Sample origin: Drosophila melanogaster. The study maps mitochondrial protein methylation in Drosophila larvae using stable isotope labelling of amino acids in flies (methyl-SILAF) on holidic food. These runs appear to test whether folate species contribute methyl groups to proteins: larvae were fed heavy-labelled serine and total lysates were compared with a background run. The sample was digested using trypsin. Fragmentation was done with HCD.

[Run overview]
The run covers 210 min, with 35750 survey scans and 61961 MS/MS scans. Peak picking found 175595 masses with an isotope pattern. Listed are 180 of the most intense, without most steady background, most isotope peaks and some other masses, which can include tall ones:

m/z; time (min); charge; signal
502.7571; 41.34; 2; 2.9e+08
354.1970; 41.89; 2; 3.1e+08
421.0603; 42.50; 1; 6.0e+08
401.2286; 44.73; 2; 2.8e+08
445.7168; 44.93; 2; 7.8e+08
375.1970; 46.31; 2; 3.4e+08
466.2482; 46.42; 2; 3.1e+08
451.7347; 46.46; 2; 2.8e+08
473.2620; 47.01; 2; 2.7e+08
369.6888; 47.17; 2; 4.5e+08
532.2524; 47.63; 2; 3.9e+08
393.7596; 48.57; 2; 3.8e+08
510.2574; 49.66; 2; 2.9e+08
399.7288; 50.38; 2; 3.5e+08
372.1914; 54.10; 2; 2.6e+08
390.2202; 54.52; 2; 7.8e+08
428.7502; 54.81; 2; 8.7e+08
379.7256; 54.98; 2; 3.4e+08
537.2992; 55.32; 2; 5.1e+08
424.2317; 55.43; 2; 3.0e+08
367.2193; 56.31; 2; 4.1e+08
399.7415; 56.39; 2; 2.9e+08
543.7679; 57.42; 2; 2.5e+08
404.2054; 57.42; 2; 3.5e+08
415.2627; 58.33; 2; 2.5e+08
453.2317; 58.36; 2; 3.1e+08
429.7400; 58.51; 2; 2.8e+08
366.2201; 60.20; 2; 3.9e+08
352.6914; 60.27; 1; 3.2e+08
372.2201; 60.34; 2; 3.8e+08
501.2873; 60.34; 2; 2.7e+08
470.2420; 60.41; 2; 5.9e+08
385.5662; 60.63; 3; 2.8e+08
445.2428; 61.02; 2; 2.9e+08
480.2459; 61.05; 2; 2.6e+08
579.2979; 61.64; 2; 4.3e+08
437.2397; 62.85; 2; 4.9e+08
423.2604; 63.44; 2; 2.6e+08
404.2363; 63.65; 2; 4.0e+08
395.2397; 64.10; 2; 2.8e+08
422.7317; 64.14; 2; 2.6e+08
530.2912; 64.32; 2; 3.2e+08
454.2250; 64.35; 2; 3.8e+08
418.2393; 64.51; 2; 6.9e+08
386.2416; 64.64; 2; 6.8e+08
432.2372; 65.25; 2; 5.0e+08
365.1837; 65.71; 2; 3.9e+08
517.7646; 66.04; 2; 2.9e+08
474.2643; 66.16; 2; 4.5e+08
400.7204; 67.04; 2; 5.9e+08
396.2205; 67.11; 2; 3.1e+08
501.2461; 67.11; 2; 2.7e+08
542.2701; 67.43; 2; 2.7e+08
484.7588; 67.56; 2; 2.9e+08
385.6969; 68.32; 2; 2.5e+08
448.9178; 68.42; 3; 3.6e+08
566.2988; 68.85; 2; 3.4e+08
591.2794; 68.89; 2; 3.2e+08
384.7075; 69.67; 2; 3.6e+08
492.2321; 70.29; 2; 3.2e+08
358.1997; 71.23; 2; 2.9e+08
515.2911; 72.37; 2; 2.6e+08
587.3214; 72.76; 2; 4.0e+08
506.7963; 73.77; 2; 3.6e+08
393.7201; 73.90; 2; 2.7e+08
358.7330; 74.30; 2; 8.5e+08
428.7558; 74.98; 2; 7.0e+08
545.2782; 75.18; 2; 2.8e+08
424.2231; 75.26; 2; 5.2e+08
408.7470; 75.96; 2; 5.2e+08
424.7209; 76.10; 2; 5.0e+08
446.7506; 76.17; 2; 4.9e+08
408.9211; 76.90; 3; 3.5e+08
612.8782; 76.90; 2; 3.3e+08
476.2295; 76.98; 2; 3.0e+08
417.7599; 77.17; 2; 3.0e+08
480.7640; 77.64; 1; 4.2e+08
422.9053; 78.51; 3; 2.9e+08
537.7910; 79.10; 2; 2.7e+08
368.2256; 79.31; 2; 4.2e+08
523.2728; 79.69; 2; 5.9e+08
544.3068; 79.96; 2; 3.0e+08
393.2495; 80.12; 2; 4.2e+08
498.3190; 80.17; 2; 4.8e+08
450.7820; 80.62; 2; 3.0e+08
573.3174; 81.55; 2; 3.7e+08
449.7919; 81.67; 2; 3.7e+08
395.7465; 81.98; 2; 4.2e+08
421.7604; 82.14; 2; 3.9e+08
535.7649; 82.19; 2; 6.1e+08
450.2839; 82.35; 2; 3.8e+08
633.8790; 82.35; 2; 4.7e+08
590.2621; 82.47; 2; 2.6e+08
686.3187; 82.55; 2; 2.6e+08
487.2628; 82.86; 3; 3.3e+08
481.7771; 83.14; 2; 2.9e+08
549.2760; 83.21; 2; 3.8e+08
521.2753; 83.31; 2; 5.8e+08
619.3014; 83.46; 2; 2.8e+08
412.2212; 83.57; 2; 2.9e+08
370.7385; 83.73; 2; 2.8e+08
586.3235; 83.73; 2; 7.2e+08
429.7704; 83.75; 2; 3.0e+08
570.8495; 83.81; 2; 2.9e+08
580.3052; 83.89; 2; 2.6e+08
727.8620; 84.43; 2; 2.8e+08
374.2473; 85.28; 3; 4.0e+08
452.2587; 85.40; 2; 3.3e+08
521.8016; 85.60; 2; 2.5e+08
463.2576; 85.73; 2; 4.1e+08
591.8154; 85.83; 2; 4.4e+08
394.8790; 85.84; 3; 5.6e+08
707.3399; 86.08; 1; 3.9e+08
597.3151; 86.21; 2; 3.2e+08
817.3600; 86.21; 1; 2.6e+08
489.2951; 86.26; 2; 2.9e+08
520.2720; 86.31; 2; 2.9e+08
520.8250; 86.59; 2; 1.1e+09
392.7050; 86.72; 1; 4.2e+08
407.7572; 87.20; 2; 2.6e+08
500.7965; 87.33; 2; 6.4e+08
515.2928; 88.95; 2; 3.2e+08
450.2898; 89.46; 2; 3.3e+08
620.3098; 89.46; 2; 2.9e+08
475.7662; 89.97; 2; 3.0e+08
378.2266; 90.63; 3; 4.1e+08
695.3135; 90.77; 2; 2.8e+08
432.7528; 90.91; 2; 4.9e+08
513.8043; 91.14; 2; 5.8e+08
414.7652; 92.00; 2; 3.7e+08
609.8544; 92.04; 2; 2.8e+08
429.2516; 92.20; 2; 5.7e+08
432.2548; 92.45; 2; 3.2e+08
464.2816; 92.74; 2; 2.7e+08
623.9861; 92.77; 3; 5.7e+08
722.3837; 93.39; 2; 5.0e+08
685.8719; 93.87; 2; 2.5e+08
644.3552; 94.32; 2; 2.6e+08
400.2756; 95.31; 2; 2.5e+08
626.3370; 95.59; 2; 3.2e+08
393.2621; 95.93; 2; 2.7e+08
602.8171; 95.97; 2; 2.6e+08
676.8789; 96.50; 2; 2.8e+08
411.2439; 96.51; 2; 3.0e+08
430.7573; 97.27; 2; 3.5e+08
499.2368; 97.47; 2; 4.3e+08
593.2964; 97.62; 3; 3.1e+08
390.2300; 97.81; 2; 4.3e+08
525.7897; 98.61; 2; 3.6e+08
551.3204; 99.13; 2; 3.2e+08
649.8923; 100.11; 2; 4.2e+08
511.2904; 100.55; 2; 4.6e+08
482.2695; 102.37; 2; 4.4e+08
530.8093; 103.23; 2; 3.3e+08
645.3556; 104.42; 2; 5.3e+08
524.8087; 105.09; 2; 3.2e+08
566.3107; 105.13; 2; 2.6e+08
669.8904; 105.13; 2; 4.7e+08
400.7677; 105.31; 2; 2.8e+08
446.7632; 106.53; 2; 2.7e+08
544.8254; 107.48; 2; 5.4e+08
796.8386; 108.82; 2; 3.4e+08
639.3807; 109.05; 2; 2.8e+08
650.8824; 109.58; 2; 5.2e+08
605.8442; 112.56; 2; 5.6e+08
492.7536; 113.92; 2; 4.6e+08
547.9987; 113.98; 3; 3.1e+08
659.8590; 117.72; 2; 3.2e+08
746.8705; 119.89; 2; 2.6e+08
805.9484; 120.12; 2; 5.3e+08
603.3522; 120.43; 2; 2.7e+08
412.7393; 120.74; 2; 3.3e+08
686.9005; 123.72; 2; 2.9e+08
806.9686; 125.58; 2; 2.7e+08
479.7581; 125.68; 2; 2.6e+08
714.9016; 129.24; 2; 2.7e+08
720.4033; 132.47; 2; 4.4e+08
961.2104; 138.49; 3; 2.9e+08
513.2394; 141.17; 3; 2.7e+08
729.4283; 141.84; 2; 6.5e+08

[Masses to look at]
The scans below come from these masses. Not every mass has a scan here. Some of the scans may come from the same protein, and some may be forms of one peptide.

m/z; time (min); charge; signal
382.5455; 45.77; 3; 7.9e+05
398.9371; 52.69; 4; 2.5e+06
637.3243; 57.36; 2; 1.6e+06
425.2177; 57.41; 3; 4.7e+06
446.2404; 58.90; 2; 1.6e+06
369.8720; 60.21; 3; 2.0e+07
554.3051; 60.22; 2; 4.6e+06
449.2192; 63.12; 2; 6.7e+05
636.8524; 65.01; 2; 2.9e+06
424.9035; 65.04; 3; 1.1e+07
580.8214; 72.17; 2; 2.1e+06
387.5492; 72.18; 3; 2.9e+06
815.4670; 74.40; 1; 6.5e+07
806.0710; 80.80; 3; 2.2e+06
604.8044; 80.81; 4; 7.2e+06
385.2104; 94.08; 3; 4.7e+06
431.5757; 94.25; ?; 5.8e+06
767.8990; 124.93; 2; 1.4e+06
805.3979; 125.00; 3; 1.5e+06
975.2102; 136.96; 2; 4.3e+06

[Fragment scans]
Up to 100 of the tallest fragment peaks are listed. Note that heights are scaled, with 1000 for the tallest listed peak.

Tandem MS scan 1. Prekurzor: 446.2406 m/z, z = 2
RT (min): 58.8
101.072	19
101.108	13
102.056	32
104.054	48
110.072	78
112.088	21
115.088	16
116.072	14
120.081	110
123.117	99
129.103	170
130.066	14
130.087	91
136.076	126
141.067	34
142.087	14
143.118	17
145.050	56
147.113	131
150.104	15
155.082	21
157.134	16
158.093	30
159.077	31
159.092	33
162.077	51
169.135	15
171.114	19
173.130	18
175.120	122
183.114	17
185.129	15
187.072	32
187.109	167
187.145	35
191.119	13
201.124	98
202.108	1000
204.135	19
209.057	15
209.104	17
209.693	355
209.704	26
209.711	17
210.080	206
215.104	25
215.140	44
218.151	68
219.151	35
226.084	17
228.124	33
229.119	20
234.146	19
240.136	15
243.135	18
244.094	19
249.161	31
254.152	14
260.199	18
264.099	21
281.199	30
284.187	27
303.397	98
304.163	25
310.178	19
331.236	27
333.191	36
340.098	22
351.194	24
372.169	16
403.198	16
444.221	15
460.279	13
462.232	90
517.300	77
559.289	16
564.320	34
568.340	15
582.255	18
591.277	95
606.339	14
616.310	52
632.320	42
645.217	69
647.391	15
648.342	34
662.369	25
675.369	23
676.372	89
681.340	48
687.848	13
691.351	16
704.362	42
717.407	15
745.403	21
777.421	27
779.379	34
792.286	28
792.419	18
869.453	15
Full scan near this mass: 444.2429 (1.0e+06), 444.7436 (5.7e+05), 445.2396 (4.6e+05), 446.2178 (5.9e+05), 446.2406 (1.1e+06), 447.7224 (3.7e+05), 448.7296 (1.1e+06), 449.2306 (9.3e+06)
Fragment assignments: none
Proposed peptide: no peptide assigned

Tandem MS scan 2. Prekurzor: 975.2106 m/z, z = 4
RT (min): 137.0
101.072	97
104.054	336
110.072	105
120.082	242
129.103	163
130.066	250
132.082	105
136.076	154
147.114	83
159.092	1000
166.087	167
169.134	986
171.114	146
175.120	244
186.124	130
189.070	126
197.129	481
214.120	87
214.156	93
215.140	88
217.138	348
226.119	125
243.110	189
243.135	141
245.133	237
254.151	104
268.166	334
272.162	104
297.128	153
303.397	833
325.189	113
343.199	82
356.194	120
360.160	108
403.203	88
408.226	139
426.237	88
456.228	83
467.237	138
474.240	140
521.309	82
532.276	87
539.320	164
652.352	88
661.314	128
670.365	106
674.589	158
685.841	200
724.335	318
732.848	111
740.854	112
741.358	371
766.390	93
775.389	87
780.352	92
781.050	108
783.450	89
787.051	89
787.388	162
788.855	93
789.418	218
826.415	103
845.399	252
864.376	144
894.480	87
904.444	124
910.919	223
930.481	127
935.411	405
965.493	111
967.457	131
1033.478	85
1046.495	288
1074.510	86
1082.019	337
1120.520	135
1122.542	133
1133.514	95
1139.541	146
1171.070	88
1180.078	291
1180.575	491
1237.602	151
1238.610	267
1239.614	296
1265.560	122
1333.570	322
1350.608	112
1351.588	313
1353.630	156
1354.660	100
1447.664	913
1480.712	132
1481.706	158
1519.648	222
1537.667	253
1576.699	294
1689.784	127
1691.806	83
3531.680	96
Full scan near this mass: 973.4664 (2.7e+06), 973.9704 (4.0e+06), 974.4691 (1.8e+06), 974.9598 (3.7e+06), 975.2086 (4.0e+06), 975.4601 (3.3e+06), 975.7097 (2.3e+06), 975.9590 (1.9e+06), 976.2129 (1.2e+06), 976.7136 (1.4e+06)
Fragment assignments: 175.120 y1 +R, 532.276 y4 +ELD, 661.314 y5 +E, 789.418 y6 +K, 904.444 y7 +D, 1033.478 y8 +E, 1120.520 y9 +S, 1350.608 y11 +TE, 1447.664 y12 +P, 724.335 y12 2+, 1576.699 y13 +E, 788.855 y13 2+, 1689.784 y14 +I, 845.399 y14 2+, 910.919 y15 2+ +M, 967.457 y16 2+ +L, 1046.495 y18 2+ +GT, 1082.019 y19 2+ +A, 1180.078 y21 2+ +PV, 787.051 y21 3+, 245.133 b2 +LM, 360.160 b3 +D, 864.376 b7, 935.411 b8 +A, 1133.514 b10 +PT, 1351.588 b12 +MS, 1537.667 b13 +W, 780.352 y13-NH3 2+, 1122.542 y20-H2O 2+, 1171.070 y21-H2O 2+, 1333.570 b12-H2O, 1519.648 b13-H2O, 217.138 a2, 169.134 int PV-CO, 171.114 int VA, 197.129 int PV, 215.140 int TL, 243.135 int IE, 254.151 int GTL-H2O, 268.166 int PVA, 272.162 int GTL, 325.189 int PVAG, 343.199 int AGTL, 403.203 int GTLM, 426.237 int PVAGT, 539.320 int PVAGTL, 104.054 immonium M, 110.072 immonium H, 120.082 immonium F, 136.076 immonium Y, 159.092 immonium W, 787.388 y21 3+ iso1, 1180.575 y21 2+ iso1
Proposed peptide: LMDYGFHAPTMSWPVAGTLMIEPTESEDKEELDR with an M+2 precursor - 99%
From: Glycine cleavage system P protein (Gldc, Q9VH09)

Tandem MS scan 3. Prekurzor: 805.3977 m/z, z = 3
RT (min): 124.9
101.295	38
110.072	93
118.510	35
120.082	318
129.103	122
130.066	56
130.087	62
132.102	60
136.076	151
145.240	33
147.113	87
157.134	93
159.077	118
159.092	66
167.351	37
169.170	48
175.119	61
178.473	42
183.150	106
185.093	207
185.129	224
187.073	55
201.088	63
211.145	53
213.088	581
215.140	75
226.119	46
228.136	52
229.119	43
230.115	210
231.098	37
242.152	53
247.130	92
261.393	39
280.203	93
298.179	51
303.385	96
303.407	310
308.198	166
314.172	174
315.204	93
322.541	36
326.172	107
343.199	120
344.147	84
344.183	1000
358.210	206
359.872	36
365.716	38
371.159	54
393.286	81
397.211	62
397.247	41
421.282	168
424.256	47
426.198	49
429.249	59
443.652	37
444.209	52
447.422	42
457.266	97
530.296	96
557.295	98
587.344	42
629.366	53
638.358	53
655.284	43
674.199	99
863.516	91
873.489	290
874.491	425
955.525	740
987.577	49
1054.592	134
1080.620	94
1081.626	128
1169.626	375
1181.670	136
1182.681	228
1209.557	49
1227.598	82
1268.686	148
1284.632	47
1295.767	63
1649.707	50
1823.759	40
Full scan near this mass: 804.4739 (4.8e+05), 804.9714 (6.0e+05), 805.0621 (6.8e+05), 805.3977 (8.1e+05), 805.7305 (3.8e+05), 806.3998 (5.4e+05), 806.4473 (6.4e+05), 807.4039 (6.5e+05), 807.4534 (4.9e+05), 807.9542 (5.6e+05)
Fragment assignments: 132.102 y1 +L, 247.130 y2 +D, 344.183 y3 +P, 457.266 y4 +L, 1284.632 y11, 229.119 b2 +ID, 344.147 b3 +D, 1227.598 b11, 326.172 y3-H2O, 110.072 immonium H, 136.076 immonium Y
Proposed peptide: IDDAYGDKHLVC(+57.02)TC(+57.02)PPILPDL with an M+2 precursor - 90%
From: Glycine cleavage system P protein (Gldc, Q9VH09)

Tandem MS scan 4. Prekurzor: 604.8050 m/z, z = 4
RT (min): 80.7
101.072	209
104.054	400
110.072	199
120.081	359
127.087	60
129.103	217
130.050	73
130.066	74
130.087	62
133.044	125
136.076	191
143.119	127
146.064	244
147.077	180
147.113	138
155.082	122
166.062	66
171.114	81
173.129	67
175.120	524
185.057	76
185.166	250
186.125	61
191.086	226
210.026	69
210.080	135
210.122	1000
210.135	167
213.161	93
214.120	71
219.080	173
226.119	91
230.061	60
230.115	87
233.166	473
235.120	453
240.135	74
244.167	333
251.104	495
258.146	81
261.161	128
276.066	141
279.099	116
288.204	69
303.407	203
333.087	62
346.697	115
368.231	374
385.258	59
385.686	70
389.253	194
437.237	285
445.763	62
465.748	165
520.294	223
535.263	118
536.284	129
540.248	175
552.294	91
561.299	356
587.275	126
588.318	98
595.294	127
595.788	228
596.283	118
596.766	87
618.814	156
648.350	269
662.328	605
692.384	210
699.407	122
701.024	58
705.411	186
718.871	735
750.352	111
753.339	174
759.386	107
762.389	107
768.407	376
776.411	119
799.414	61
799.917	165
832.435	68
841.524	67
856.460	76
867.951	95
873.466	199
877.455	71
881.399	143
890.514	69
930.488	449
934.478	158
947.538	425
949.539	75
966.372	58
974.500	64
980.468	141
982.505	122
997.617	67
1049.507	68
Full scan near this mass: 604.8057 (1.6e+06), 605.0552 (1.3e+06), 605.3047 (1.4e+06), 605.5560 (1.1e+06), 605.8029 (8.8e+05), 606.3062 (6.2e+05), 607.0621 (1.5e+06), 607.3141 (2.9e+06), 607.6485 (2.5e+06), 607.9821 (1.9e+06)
Fragment assignments: 175.120 y1 +R, 536.284 y4 +PYT, 692.384 y5 +R, 346.697 y5 2+, 561.299 y8 2+ +KWD, 618.814 y9 2+ +D, 662.328 y10 2+ +S, 718.871 y11 2+ +I, 768.407 y12 2+ +V, 832.435 y13 2+ +Q, 867.951 y14 2+ +A, 982.505 y16 2+ +TQ, 701.024 y17 3+ +H, 762.389 y19 3+ +SP, 219.080 b2 +MS, 753.339 b7, 881.399 b8 +Q, 980.468 b9 +V, 552.294 y8-H2O 2+, 191.086 a2, 535.263 int PHTQA, 101.072 immonium Q, 104.054 immonium M, 110.072 immonium H, 136.076 immonium Y
Proposed peptide: MSPHTQAQVISDKWDRPYTR - 99%
From: Glycine cleavage system P protein (Gldc, Q9VH09)
Looks chimeric with: DYGPQQMTLR (2+, m/z 604.79): 279.099 b2, 288.204 y2, 389.253 y3, 520.294 y4, 648.350 y5, 776.411 y6, 873.466 y7, 930.488 y8

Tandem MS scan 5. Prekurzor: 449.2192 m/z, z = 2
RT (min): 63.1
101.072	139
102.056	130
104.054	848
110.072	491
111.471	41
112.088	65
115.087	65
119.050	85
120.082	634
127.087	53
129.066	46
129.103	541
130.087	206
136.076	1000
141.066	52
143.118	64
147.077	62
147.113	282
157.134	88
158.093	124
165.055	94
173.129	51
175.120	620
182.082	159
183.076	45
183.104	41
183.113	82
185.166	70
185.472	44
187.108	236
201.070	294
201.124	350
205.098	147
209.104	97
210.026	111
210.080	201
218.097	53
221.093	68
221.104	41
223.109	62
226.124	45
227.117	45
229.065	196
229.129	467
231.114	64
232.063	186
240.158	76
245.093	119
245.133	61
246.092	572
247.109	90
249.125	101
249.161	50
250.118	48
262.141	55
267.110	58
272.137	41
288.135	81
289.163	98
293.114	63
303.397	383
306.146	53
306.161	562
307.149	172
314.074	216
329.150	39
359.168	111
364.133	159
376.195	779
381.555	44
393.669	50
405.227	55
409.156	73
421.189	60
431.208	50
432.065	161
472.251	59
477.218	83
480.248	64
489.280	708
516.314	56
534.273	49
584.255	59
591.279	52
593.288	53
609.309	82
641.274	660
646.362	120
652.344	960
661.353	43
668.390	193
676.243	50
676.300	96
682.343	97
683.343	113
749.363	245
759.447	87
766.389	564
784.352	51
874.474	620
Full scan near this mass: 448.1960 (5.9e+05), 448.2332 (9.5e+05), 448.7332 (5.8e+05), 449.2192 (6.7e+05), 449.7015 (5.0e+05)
Fragment assignments: 175.120 y1 +R, 289.163 y2 +N, 376.195 y3 +S, 489.280 y4 +L, 652.344 y5 +Y, 766.389 y6 +N, 246.092 b2 +MN, 409.156 b3 +Y, 158.093 y1-NH3, 272.137 y2-NH3, 359.168 y3-NH3, 472.251 y4-NH3, 749.363 y6-NH3, 229.065 b2-NH3, 218.097 a2, 104.054 immonium M, 112.088 immonium R-NH3, 136.076 immonium Y
Proposed peptide: MNYLSNR - 99%
From: Small ribosomal subunit protein mS33 (mRpS33, Q9VEV5)

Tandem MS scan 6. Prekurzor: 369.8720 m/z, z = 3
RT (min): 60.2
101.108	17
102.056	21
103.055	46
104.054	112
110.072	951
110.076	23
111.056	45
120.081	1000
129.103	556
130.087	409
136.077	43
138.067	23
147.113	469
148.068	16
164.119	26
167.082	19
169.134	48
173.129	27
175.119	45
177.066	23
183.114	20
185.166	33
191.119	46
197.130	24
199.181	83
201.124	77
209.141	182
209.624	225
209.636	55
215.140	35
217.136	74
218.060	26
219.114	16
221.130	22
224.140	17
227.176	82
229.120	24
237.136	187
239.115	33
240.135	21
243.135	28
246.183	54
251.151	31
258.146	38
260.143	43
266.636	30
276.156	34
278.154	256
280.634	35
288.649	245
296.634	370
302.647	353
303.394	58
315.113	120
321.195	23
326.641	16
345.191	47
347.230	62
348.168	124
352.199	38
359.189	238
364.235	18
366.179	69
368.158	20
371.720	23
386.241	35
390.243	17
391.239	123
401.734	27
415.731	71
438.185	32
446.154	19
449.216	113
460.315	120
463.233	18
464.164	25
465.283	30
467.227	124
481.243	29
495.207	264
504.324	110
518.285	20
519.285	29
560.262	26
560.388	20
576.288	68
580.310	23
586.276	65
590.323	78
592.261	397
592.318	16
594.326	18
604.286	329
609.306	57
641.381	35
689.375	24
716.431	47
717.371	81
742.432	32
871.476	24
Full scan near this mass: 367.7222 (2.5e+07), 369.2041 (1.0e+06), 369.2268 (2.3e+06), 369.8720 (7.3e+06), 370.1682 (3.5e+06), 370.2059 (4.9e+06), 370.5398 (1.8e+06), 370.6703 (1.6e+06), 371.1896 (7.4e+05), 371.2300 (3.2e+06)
Fragment assignments: 147.113 y1 +K, 278.154 y2 +M, 391.239 y3 +L, 504.324 y4 +L, 641.381 y5 +H, 321.195 y5 2+, 742.432 y6 +T, 371.720 y6 2+, 871.476 y7 +E, 237.136 b2 +HV, 366.179 b3 +E, 467.227 b4 +T, 604.286 b5 +H, 302.647 b5 2+, 717.371 b6 +L, 359.189 b6 2+, 415.731 b7 2+ +L, 129.103 y1-H2O, 130.087 y1-NH3, 260.143 y2-H2O, 348.168 b3-H2O, 449.216 b4-H2O, 586.276 b5-H2O, 209.141 a2, 576.288 a5, 689.375 a6, 199.181 int LL-CO, 201.124 int VE-CO, 227.176 int LL, 229.120 int VE, 239.115 int TH, 251.151 int HL, 352.199 int THL, 364.235 int HLL, 368.158 int ETH, 465.283 int THLL, 481.243 int ETHL, 101.108 immonium K, 102.056 immonium E, 104.054 immonium M, 110.072 immonium H
Proposed peptide: HVETHLLMK - 99%
From: Small ribosomal subunit protein mS33 (mRpS33, Q9VEV5)

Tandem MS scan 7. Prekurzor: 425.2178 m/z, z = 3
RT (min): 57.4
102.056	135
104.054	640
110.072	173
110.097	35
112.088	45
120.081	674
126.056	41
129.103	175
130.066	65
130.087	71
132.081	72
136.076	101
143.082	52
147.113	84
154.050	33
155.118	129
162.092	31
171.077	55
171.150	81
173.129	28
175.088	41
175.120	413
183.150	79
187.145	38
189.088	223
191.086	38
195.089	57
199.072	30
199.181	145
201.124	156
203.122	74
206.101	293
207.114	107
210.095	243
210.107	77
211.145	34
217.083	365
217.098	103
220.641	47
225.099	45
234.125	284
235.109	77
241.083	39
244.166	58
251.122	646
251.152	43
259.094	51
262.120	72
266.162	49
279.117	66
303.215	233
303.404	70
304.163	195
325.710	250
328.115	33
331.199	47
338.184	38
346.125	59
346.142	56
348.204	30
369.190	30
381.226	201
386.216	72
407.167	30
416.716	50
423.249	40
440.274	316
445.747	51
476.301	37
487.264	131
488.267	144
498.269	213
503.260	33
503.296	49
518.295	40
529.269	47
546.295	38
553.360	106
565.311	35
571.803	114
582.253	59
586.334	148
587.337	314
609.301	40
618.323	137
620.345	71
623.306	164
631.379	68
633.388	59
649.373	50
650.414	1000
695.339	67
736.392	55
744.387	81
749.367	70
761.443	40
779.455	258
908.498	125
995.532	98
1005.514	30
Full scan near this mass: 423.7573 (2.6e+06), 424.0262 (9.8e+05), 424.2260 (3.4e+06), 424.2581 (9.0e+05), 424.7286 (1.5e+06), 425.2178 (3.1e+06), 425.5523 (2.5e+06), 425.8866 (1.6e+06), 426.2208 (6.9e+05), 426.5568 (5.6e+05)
Fragment assignments: 175.120 y1 +R, 303.215 y2 +K, 440.274 y3 +H, 220.641 y3 2+, 553.360 y4 +I, 650.414 y5 +P, 325.710 y5 2+, 779.455 y6 +E, 908.498 y7 +E, 995.532 y8 +S, 498.269 y8 2+, 571.803 y9 2+ +F, 279.117 b2 +MF, 423.249 y3-NH3, 633.388 y5-NH3, 761.443 y6-H2O, 381.226 y6-H2O 2+, 445.747 y7-H2O 2+, 251.122 a2, 183.150 int PI-CO, 189.088 int SE-CO, 199.072 int SE-H2O, 207.114 int FS-CO, 211.145 int PI, 217.083 int SE, 217.098 int FS-H2O, 235.109 int FS, 241.083 int EE-H2O, 251.152 int IH, 259.094 int EE, 266.162 int HK, 328.115 int SEE-H2O, 346.125 int SEE, 348.204 int PIH, 476.301 int PIHK, 102.056 immonium E, 104.054 immonium M, 110.072 immonium H, 112.088 immonium R-NH3, 120.081 immonium F
Proposed peptide: MFSEEPIHKR - 99%
From: Small ribosomal subunit protein mS33 (mRpS33, Q9VEV5)

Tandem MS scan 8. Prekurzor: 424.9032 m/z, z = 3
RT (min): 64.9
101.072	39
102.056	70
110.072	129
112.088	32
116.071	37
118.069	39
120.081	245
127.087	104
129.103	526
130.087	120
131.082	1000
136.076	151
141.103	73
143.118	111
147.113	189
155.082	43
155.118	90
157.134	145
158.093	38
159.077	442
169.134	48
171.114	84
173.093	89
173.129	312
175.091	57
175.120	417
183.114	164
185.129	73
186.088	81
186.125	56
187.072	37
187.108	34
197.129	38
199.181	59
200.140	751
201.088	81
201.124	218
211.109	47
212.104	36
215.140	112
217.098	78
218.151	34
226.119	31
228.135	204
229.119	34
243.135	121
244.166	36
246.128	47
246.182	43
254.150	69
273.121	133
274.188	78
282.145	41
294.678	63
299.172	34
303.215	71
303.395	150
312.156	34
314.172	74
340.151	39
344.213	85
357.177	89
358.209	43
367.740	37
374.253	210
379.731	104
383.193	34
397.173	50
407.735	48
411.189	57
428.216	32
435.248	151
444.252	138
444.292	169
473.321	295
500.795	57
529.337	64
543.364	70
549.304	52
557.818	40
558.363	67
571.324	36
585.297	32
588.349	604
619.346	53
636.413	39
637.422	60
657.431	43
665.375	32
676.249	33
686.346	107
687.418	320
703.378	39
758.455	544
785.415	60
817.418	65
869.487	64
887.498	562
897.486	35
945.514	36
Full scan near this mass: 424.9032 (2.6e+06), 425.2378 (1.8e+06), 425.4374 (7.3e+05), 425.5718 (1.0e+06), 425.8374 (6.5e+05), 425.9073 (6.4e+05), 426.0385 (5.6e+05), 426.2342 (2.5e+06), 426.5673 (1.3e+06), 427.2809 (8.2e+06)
Fragment assignments: 175.120 y1 +R, 303.215 y2 +K, 374.253 y3 +A, 473.321 y4 +V, 588.349 y5 +D, 294.678 y5 2+, 687.418 y6 +V, 344.213 y6 2+, 758.455 y7 +A, 379.731 y7 2+, 887.498 y8 +E, 444.252 y8 2+, 500.795 y9 2+ +I, 557.818 y10 2+ +N, 159.077 b2 +SA, 273.121 b3 +N, 158.093 y1-NH3, 571.324 y5-NH3, 869.487 y8-H2O, 435.248 y8-H2O 2+, 549.304 y10-NH3 2+, 131.082 a2, 143.118 int AV-CO, 171.114 int AV, 173.093 int EA-CO, 186.088 int AN, 200.140 int AK, 201.088 int EA, 215.140 int IE-CO, 228.135 int NI, 243.135 int IE, 299.172 int ANI, 314.172 int IEA, 357.177 int NIE, 428.216 int ANIE, 102.056 immonium E, 112.088 immonium R-NH3
Proposed peptide: SANIEAVDVAKR - 99%
From: Glycine cleavage system P protein (Gldc, Q9VH09)

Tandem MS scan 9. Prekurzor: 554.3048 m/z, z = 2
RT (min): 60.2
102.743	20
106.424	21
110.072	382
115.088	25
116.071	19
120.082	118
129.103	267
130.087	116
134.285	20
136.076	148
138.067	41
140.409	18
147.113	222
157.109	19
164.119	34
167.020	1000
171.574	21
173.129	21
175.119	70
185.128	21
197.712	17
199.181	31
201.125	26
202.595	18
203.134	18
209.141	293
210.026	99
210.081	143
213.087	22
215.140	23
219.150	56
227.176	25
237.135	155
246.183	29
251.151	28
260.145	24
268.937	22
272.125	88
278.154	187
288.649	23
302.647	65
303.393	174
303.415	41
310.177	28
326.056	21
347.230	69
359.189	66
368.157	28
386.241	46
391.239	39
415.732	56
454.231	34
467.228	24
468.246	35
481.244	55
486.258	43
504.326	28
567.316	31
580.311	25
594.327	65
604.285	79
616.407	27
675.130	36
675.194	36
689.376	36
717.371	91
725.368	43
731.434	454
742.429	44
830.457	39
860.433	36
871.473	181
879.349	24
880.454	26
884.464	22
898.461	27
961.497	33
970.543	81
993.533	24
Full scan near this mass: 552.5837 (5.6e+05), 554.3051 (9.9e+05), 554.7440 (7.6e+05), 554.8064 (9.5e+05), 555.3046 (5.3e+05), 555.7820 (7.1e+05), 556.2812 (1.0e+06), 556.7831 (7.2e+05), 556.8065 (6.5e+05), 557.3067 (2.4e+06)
Same neutral mass as scan 6, at another charge and at about the same time. Shared peaks include that scan's b6 2+, b7 2+, y1, y2, y3, y4, y6 and y7.
Fragment assignments: 147.113 y1 +K, 278.154 y2 +M, 391.239 y3 +L, 504.326 y4 +L, 742.429 y6 +TH, 871.473 y7 +E, 970.543 y8 +V, 237.135 b2 +HV, 467.228 b4 +ET, 604.285 b5 +H, 302.647 b5 2+, 717.371 b6 +L, 359.189 b6 2+, 830.457 b7 +L, 415.732 b7 2+, 961.497 b8 +M, 129.103 y1-H2O, 130.087 y1-NH3, 260.145 y2-H2O, 209.141 a2, 689.376 a6, 368.157 int ETH, 481.244 int ETHL, 110.072 immonium H
Proposed peptide: HVETHLLMK - 99%
From: Small ribosomal subunit protein mS33 (mRpS33, Q9VEV5)

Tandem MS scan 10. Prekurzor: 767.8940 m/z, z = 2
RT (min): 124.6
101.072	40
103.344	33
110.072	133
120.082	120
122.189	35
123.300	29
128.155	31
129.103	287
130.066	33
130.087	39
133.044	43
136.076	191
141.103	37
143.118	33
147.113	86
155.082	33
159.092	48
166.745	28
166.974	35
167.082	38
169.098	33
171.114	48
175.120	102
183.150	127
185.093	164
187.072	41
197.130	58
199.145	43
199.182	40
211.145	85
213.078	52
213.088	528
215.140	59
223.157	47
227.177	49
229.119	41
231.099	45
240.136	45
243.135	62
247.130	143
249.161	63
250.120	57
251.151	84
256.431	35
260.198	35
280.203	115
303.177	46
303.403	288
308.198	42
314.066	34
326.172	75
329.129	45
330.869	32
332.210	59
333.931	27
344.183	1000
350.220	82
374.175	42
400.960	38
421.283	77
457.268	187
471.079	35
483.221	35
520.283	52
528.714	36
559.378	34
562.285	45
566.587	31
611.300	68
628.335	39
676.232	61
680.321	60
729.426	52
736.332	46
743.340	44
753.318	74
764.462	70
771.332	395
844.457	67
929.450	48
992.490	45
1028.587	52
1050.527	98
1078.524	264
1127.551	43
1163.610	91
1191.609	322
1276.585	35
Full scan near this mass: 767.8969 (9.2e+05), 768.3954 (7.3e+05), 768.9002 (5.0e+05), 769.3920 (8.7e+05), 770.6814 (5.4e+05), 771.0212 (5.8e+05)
Fragment assignments: 247.130 y2 +DL, 344.183 y3 +P, 457.268 y4 +L, 764.462 y7 +PPI, 251.151 b2 +HL, 350.220 b3 +V, 611.300 b5 +C(+57.02)T, 771.332 b6 +C(+57.02), 483.221 b8 2+ +PP, 1078.524 b9 +I, 1191.609 b10 +L, 229.119 y2-H2O, 326.172 y3-H2O, 332.210 b3-H2O, 753.318 b6-H2O, 223.157 a2, 743.340 a6, 1050.527 a9, 1163.610 a10, 308.198 int PPI, 421.283 int PPIL, 110.072 immonium H, 133.044 immonium C(cam)
Proposed peptide: HLVC(+57.02)TC(+57.02)PPILPDL - 99%
From: Glycine cleavage system P protein (Gldc, Q9VH09)

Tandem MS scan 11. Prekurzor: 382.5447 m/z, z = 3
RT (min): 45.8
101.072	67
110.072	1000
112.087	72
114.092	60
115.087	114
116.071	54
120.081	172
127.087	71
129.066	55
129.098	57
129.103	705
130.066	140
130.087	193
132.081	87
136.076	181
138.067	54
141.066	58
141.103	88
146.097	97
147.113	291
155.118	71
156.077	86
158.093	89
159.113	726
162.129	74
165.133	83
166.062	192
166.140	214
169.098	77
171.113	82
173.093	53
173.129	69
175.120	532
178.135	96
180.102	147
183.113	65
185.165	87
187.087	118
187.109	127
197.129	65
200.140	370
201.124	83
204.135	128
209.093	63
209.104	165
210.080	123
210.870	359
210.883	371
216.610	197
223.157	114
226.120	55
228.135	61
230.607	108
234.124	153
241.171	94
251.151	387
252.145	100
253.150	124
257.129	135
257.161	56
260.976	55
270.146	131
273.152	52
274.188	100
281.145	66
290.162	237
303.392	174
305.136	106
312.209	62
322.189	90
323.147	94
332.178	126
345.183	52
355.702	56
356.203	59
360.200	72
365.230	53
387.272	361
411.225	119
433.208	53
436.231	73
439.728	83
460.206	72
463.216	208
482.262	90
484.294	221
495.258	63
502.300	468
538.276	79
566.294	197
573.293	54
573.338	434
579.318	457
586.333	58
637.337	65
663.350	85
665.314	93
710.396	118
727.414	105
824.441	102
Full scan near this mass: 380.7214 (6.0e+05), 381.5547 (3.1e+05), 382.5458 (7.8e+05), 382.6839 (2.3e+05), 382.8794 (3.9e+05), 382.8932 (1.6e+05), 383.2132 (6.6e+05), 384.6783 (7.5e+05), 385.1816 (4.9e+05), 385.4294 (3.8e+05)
Fragment assignments: 175.120 y1 +R, 274.188 y2 +V, 387.272 y3 +I, 502.300 y4 +D, 573.338 y5 +A, 710.396 y6 +H, 355.702 y6 2+, 824.441 y7 +N, 251.151 b2 +LH, 322.189 b3 +A, 436.231 b4 +N, 573.293 b5 +H, 158.093 y1-NH3, 257.161 y2-NH3, 484.294 y4-H2O, 439.728 y8-NH3 2+, 223.157 a2, 323.147 int HAN, 460.206 int HANH, 110.072 immonium H, 112.087 immonium R-NH3
Proposed peptide: LHANHADIVR - 99%
From: SD14666p (CG4098, Q8MQV8)
Looks chimeric with: TPAFNSK (2+, m/z 382.70): 147.113 y1, 270.146 b3, 495.258 y4, 566.294 y5, 663.350 y6

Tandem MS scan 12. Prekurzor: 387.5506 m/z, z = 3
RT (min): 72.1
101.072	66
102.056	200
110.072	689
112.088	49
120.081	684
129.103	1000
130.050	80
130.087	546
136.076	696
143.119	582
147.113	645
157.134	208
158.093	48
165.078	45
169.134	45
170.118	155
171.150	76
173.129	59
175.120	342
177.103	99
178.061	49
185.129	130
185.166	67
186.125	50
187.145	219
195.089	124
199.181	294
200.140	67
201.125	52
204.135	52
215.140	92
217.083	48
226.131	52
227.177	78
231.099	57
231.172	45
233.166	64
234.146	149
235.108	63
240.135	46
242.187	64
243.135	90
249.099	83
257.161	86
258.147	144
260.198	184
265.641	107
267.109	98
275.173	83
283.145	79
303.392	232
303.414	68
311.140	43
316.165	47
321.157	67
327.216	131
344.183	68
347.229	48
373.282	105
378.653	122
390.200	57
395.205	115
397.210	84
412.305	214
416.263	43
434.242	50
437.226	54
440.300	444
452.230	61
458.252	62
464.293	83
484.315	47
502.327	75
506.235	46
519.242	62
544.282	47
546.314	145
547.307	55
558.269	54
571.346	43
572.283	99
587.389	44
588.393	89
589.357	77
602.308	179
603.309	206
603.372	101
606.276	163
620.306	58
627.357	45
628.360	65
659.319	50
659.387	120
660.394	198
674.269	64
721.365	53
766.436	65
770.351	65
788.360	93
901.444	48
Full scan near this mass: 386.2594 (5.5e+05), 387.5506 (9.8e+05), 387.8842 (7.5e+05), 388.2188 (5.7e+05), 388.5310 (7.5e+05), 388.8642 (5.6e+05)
Fragment assignments: 147.113 y1 +K, 260.198 y2 +I, 373.282 y3 +L, 187.145 y3 2+, 502.327 y4 +E, 603.372 y5 +T, 766.436 y6 +Y, 130.050 b1 +(+42.01)-S, 267.109 b2 +H, 395.205 b3 +K, 558.269 b4 +Y, 659.319 b5 +T, 788.360 b6 +E, 901.444 b7 +L, 129.103 y1-H2O, 130.087 y1-NH3, 242.187 y2-H2O, 484.315 y4-H2O, 249.099 b2-H2O, 321.157 b5-H2O 2+, 770.351 b6-H2O, 102.056 a1, 344.183 int TEL, 110.072 immonium H, 136.076 immonium Y
Proposed peptide: (+42.01)-SHKYTELIK - 99%
From: Small ribosomal subunit protein mS33 (mRpS33, Q9VEV5)
Looks chimeric with: RLGLLSEDQK (3+, m/z 386.89): 275.173 y2, 327.216 b3, 390.200 y3, 440.300 b4, 519.242 y4, 606.276 y5

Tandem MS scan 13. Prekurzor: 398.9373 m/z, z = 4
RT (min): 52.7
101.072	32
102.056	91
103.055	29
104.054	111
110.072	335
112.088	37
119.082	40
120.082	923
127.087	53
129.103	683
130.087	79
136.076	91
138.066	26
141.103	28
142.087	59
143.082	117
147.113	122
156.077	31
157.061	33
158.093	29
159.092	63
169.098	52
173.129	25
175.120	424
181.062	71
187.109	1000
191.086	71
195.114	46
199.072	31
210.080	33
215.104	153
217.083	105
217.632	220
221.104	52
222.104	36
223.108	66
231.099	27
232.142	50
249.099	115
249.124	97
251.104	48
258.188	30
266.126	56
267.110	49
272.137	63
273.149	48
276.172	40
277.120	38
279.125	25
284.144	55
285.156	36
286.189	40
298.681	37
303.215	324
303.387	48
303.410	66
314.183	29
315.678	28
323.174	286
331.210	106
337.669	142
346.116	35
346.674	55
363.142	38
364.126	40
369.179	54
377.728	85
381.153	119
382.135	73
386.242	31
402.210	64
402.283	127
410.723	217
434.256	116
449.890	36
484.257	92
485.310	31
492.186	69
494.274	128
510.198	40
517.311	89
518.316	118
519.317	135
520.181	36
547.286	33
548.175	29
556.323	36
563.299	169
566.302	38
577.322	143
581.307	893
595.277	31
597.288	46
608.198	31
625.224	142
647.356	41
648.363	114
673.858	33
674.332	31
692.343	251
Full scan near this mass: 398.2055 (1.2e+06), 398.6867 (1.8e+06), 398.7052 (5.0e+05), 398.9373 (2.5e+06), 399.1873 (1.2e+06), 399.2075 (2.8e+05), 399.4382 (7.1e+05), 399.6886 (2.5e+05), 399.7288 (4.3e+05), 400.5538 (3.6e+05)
Fragment assignments: 175.120 y1 +R, 303.215 y2 +K, 434.256 y3 +M, 217.632 y3 2+, 563.299 y4 +E, 692.343 y5 +E, 346.674 y5 2+, 410.723 y6 2+ +K, 484.257 y7 2+ +F, 323.174 y7 3+, 674.332 y10 2+ +HQD, 449.890 y10 3+, 382.135 b3 +DEH, 510.198 b4 +Q, 625.224 b5 +D, 158.093 y1-NH3, 286.189 y2-NH3, 273.149 y4-H2O 2+, 337.669 y5-H2O 2+, 402.210 y6-NH3 2+, 597.288 y9-NH3 2+, 364.126 b3-H2O, 492.186 b4-H2O, 608.198 b5-NH3, 217.083 a2, 381.153 int HQD, 101.072 immonium Q, 102.056 immonium E, 104.054 immonium M, 110.072 immonium H, 112.088 immonium R-NH3, 120.082 immonium F
Proposed peptide: DEHQDFKEEMKR with an M+1 precursor - 99%
From: Small ribosomal subunit protein mS33 (mRpS33, Q9VEV5)

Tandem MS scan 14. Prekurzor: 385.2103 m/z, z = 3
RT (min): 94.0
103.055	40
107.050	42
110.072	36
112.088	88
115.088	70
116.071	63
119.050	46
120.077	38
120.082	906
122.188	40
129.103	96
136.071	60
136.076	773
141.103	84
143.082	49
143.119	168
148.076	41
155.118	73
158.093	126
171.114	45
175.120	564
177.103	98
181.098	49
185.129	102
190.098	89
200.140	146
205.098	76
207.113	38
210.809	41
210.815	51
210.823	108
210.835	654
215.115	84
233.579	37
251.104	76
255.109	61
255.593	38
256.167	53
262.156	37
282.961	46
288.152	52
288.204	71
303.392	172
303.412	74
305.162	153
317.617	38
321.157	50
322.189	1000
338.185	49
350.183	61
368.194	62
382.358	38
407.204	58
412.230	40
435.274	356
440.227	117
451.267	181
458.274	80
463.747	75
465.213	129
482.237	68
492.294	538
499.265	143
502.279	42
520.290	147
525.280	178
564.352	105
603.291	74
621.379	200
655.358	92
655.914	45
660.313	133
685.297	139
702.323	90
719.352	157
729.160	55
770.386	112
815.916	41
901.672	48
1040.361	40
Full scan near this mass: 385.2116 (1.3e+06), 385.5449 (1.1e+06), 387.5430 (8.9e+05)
Fragment assignments: 175.120 y1 +R, 322.189 y2 +F, 435.274 y3 +L, 492.294 y4 +G, 655.358 y5 +Y, 770.386 y6 +D, 463.747 y7 2+ +R, 520.290 y8 2+ +L, 499.265 b4, 719.352 b6 +YG, 158.093 y1-NH3, 305.162 y2-NH3, 482.237 b4-NH3, 702.323 b6-NH3, 200.140 a2, 143.119 int GL-CO, 171.114 int GL, 112.088 immonium R-NH3, 120.082 immonium F, 136.076 immonium Y
Proposed peptide: NLRDYGLFR - 99%
From: Small ribosomal subunit protein mS33 (mRpS33, Q9VEV5)

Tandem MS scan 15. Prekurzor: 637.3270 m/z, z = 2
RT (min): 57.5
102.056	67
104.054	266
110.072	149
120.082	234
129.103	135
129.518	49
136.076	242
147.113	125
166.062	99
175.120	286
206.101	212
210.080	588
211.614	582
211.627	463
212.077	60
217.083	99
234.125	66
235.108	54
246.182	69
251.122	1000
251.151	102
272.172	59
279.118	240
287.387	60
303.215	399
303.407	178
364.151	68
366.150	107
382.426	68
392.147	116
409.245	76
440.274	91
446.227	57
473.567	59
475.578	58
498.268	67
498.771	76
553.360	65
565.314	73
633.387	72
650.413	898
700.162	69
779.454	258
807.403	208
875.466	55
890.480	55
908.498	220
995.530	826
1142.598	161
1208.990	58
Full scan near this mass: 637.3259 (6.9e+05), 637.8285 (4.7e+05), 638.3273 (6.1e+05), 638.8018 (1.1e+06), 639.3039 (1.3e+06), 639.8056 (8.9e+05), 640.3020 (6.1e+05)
Same neutral mass as scan 7, at another charge and at about the same time. Shared peaks include that scan's y2, y3, y4, y5, y6, y7, y8 and y8 2+.
Fragment assignments: 175.120 y1 +R, 303.215 y2 +K, 440.274 y3 +H, 553.360 y4 +I, 650.413 y5 +P, 779.454 y6 +E, 908.498 y7 +E, 995.530 y8 +S, 498.268 y8 2+, 1142.598 y9 +F, 279.118 b2 +MF, 366.150 b3 +S, 633.387 y5-NH3, 890.480 y7-H2O, 251.122 a2, 217.083 int SE, 235.108 int FS, 251.151 int IH, 364.151 int FSE, 102.056 immonium E, 104.054 immonium M, 110.072 immonium H, 120.082 immonium F, 498.771 y8 2+ iso1
Proposed peptide: MFSEEPIHKR - 99%
From: Small ribosomal subunit protein mS33 (mRpS33, Q9VEV5)

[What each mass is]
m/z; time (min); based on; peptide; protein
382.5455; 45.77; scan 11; LHANHADIVR; SD14666p (Q8MQV8)
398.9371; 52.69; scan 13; DEHQDFKEEMKR with an M+1 precursor; mRpS33
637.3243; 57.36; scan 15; MFSEEPIHKR; mRpS33
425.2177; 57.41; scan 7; MFSEEPIHKR; mRpS33
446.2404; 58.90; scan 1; not assigned; -
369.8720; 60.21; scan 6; HVETHLLMK; mRpS33
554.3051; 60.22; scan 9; HVETHLLMK; mRpS33
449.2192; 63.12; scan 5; MNYLSNR; mRpS33
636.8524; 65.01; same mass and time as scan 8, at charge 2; SANIEAVDVAKR; Gldc
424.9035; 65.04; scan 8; SANIEAVDVAKR; Gldc
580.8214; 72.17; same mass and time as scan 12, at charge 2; (+42.01)-SHKYTELIK; mRpS33
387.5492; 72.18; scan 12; (+42.01)-SHKYTELIK; mRpS33
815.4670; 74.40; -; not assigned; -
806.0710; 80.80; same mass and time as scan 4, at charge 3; MSPHTQAQVISDKWDRPYTR; Gldc
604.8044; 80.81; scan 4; MSPHTQAQVISDKWDRPYTR; Gldc
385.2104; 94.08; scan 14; NLRDYGLFR; mRpS33
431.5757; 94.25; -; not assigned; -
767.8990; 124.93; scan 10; HLVC(+57.02)TC(+57.02)PPILPDL; Gldc
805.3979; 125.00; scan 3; IDDAYGDKHLVC(+57.02)TC(+57.02)PPILPDL with an M+2 precursor; Gldc
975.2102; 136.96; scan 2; LMDYGFHAPTMSWPVAGTLMIEPTESEDKEELDR with an M+2 precursor; Gldc

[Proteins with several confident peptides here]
- Scans 2, 3, 4, 8 and 10: 5 peptides of Glycine cleavage system P protein (Gldc, Q9VH09). These scans cover residues 849-894, 923-942 and 965-985 of its 985 residues.
- Scans 5, 6, 7, 9, 12, 13, 14 and 15: 6 peptides of Small ribosomal subunit protein mS33 (mRpS33, Q9VEV5). These scans cover residues 2-10, 19-25, 44-53 and 63-92 of its 113 residues.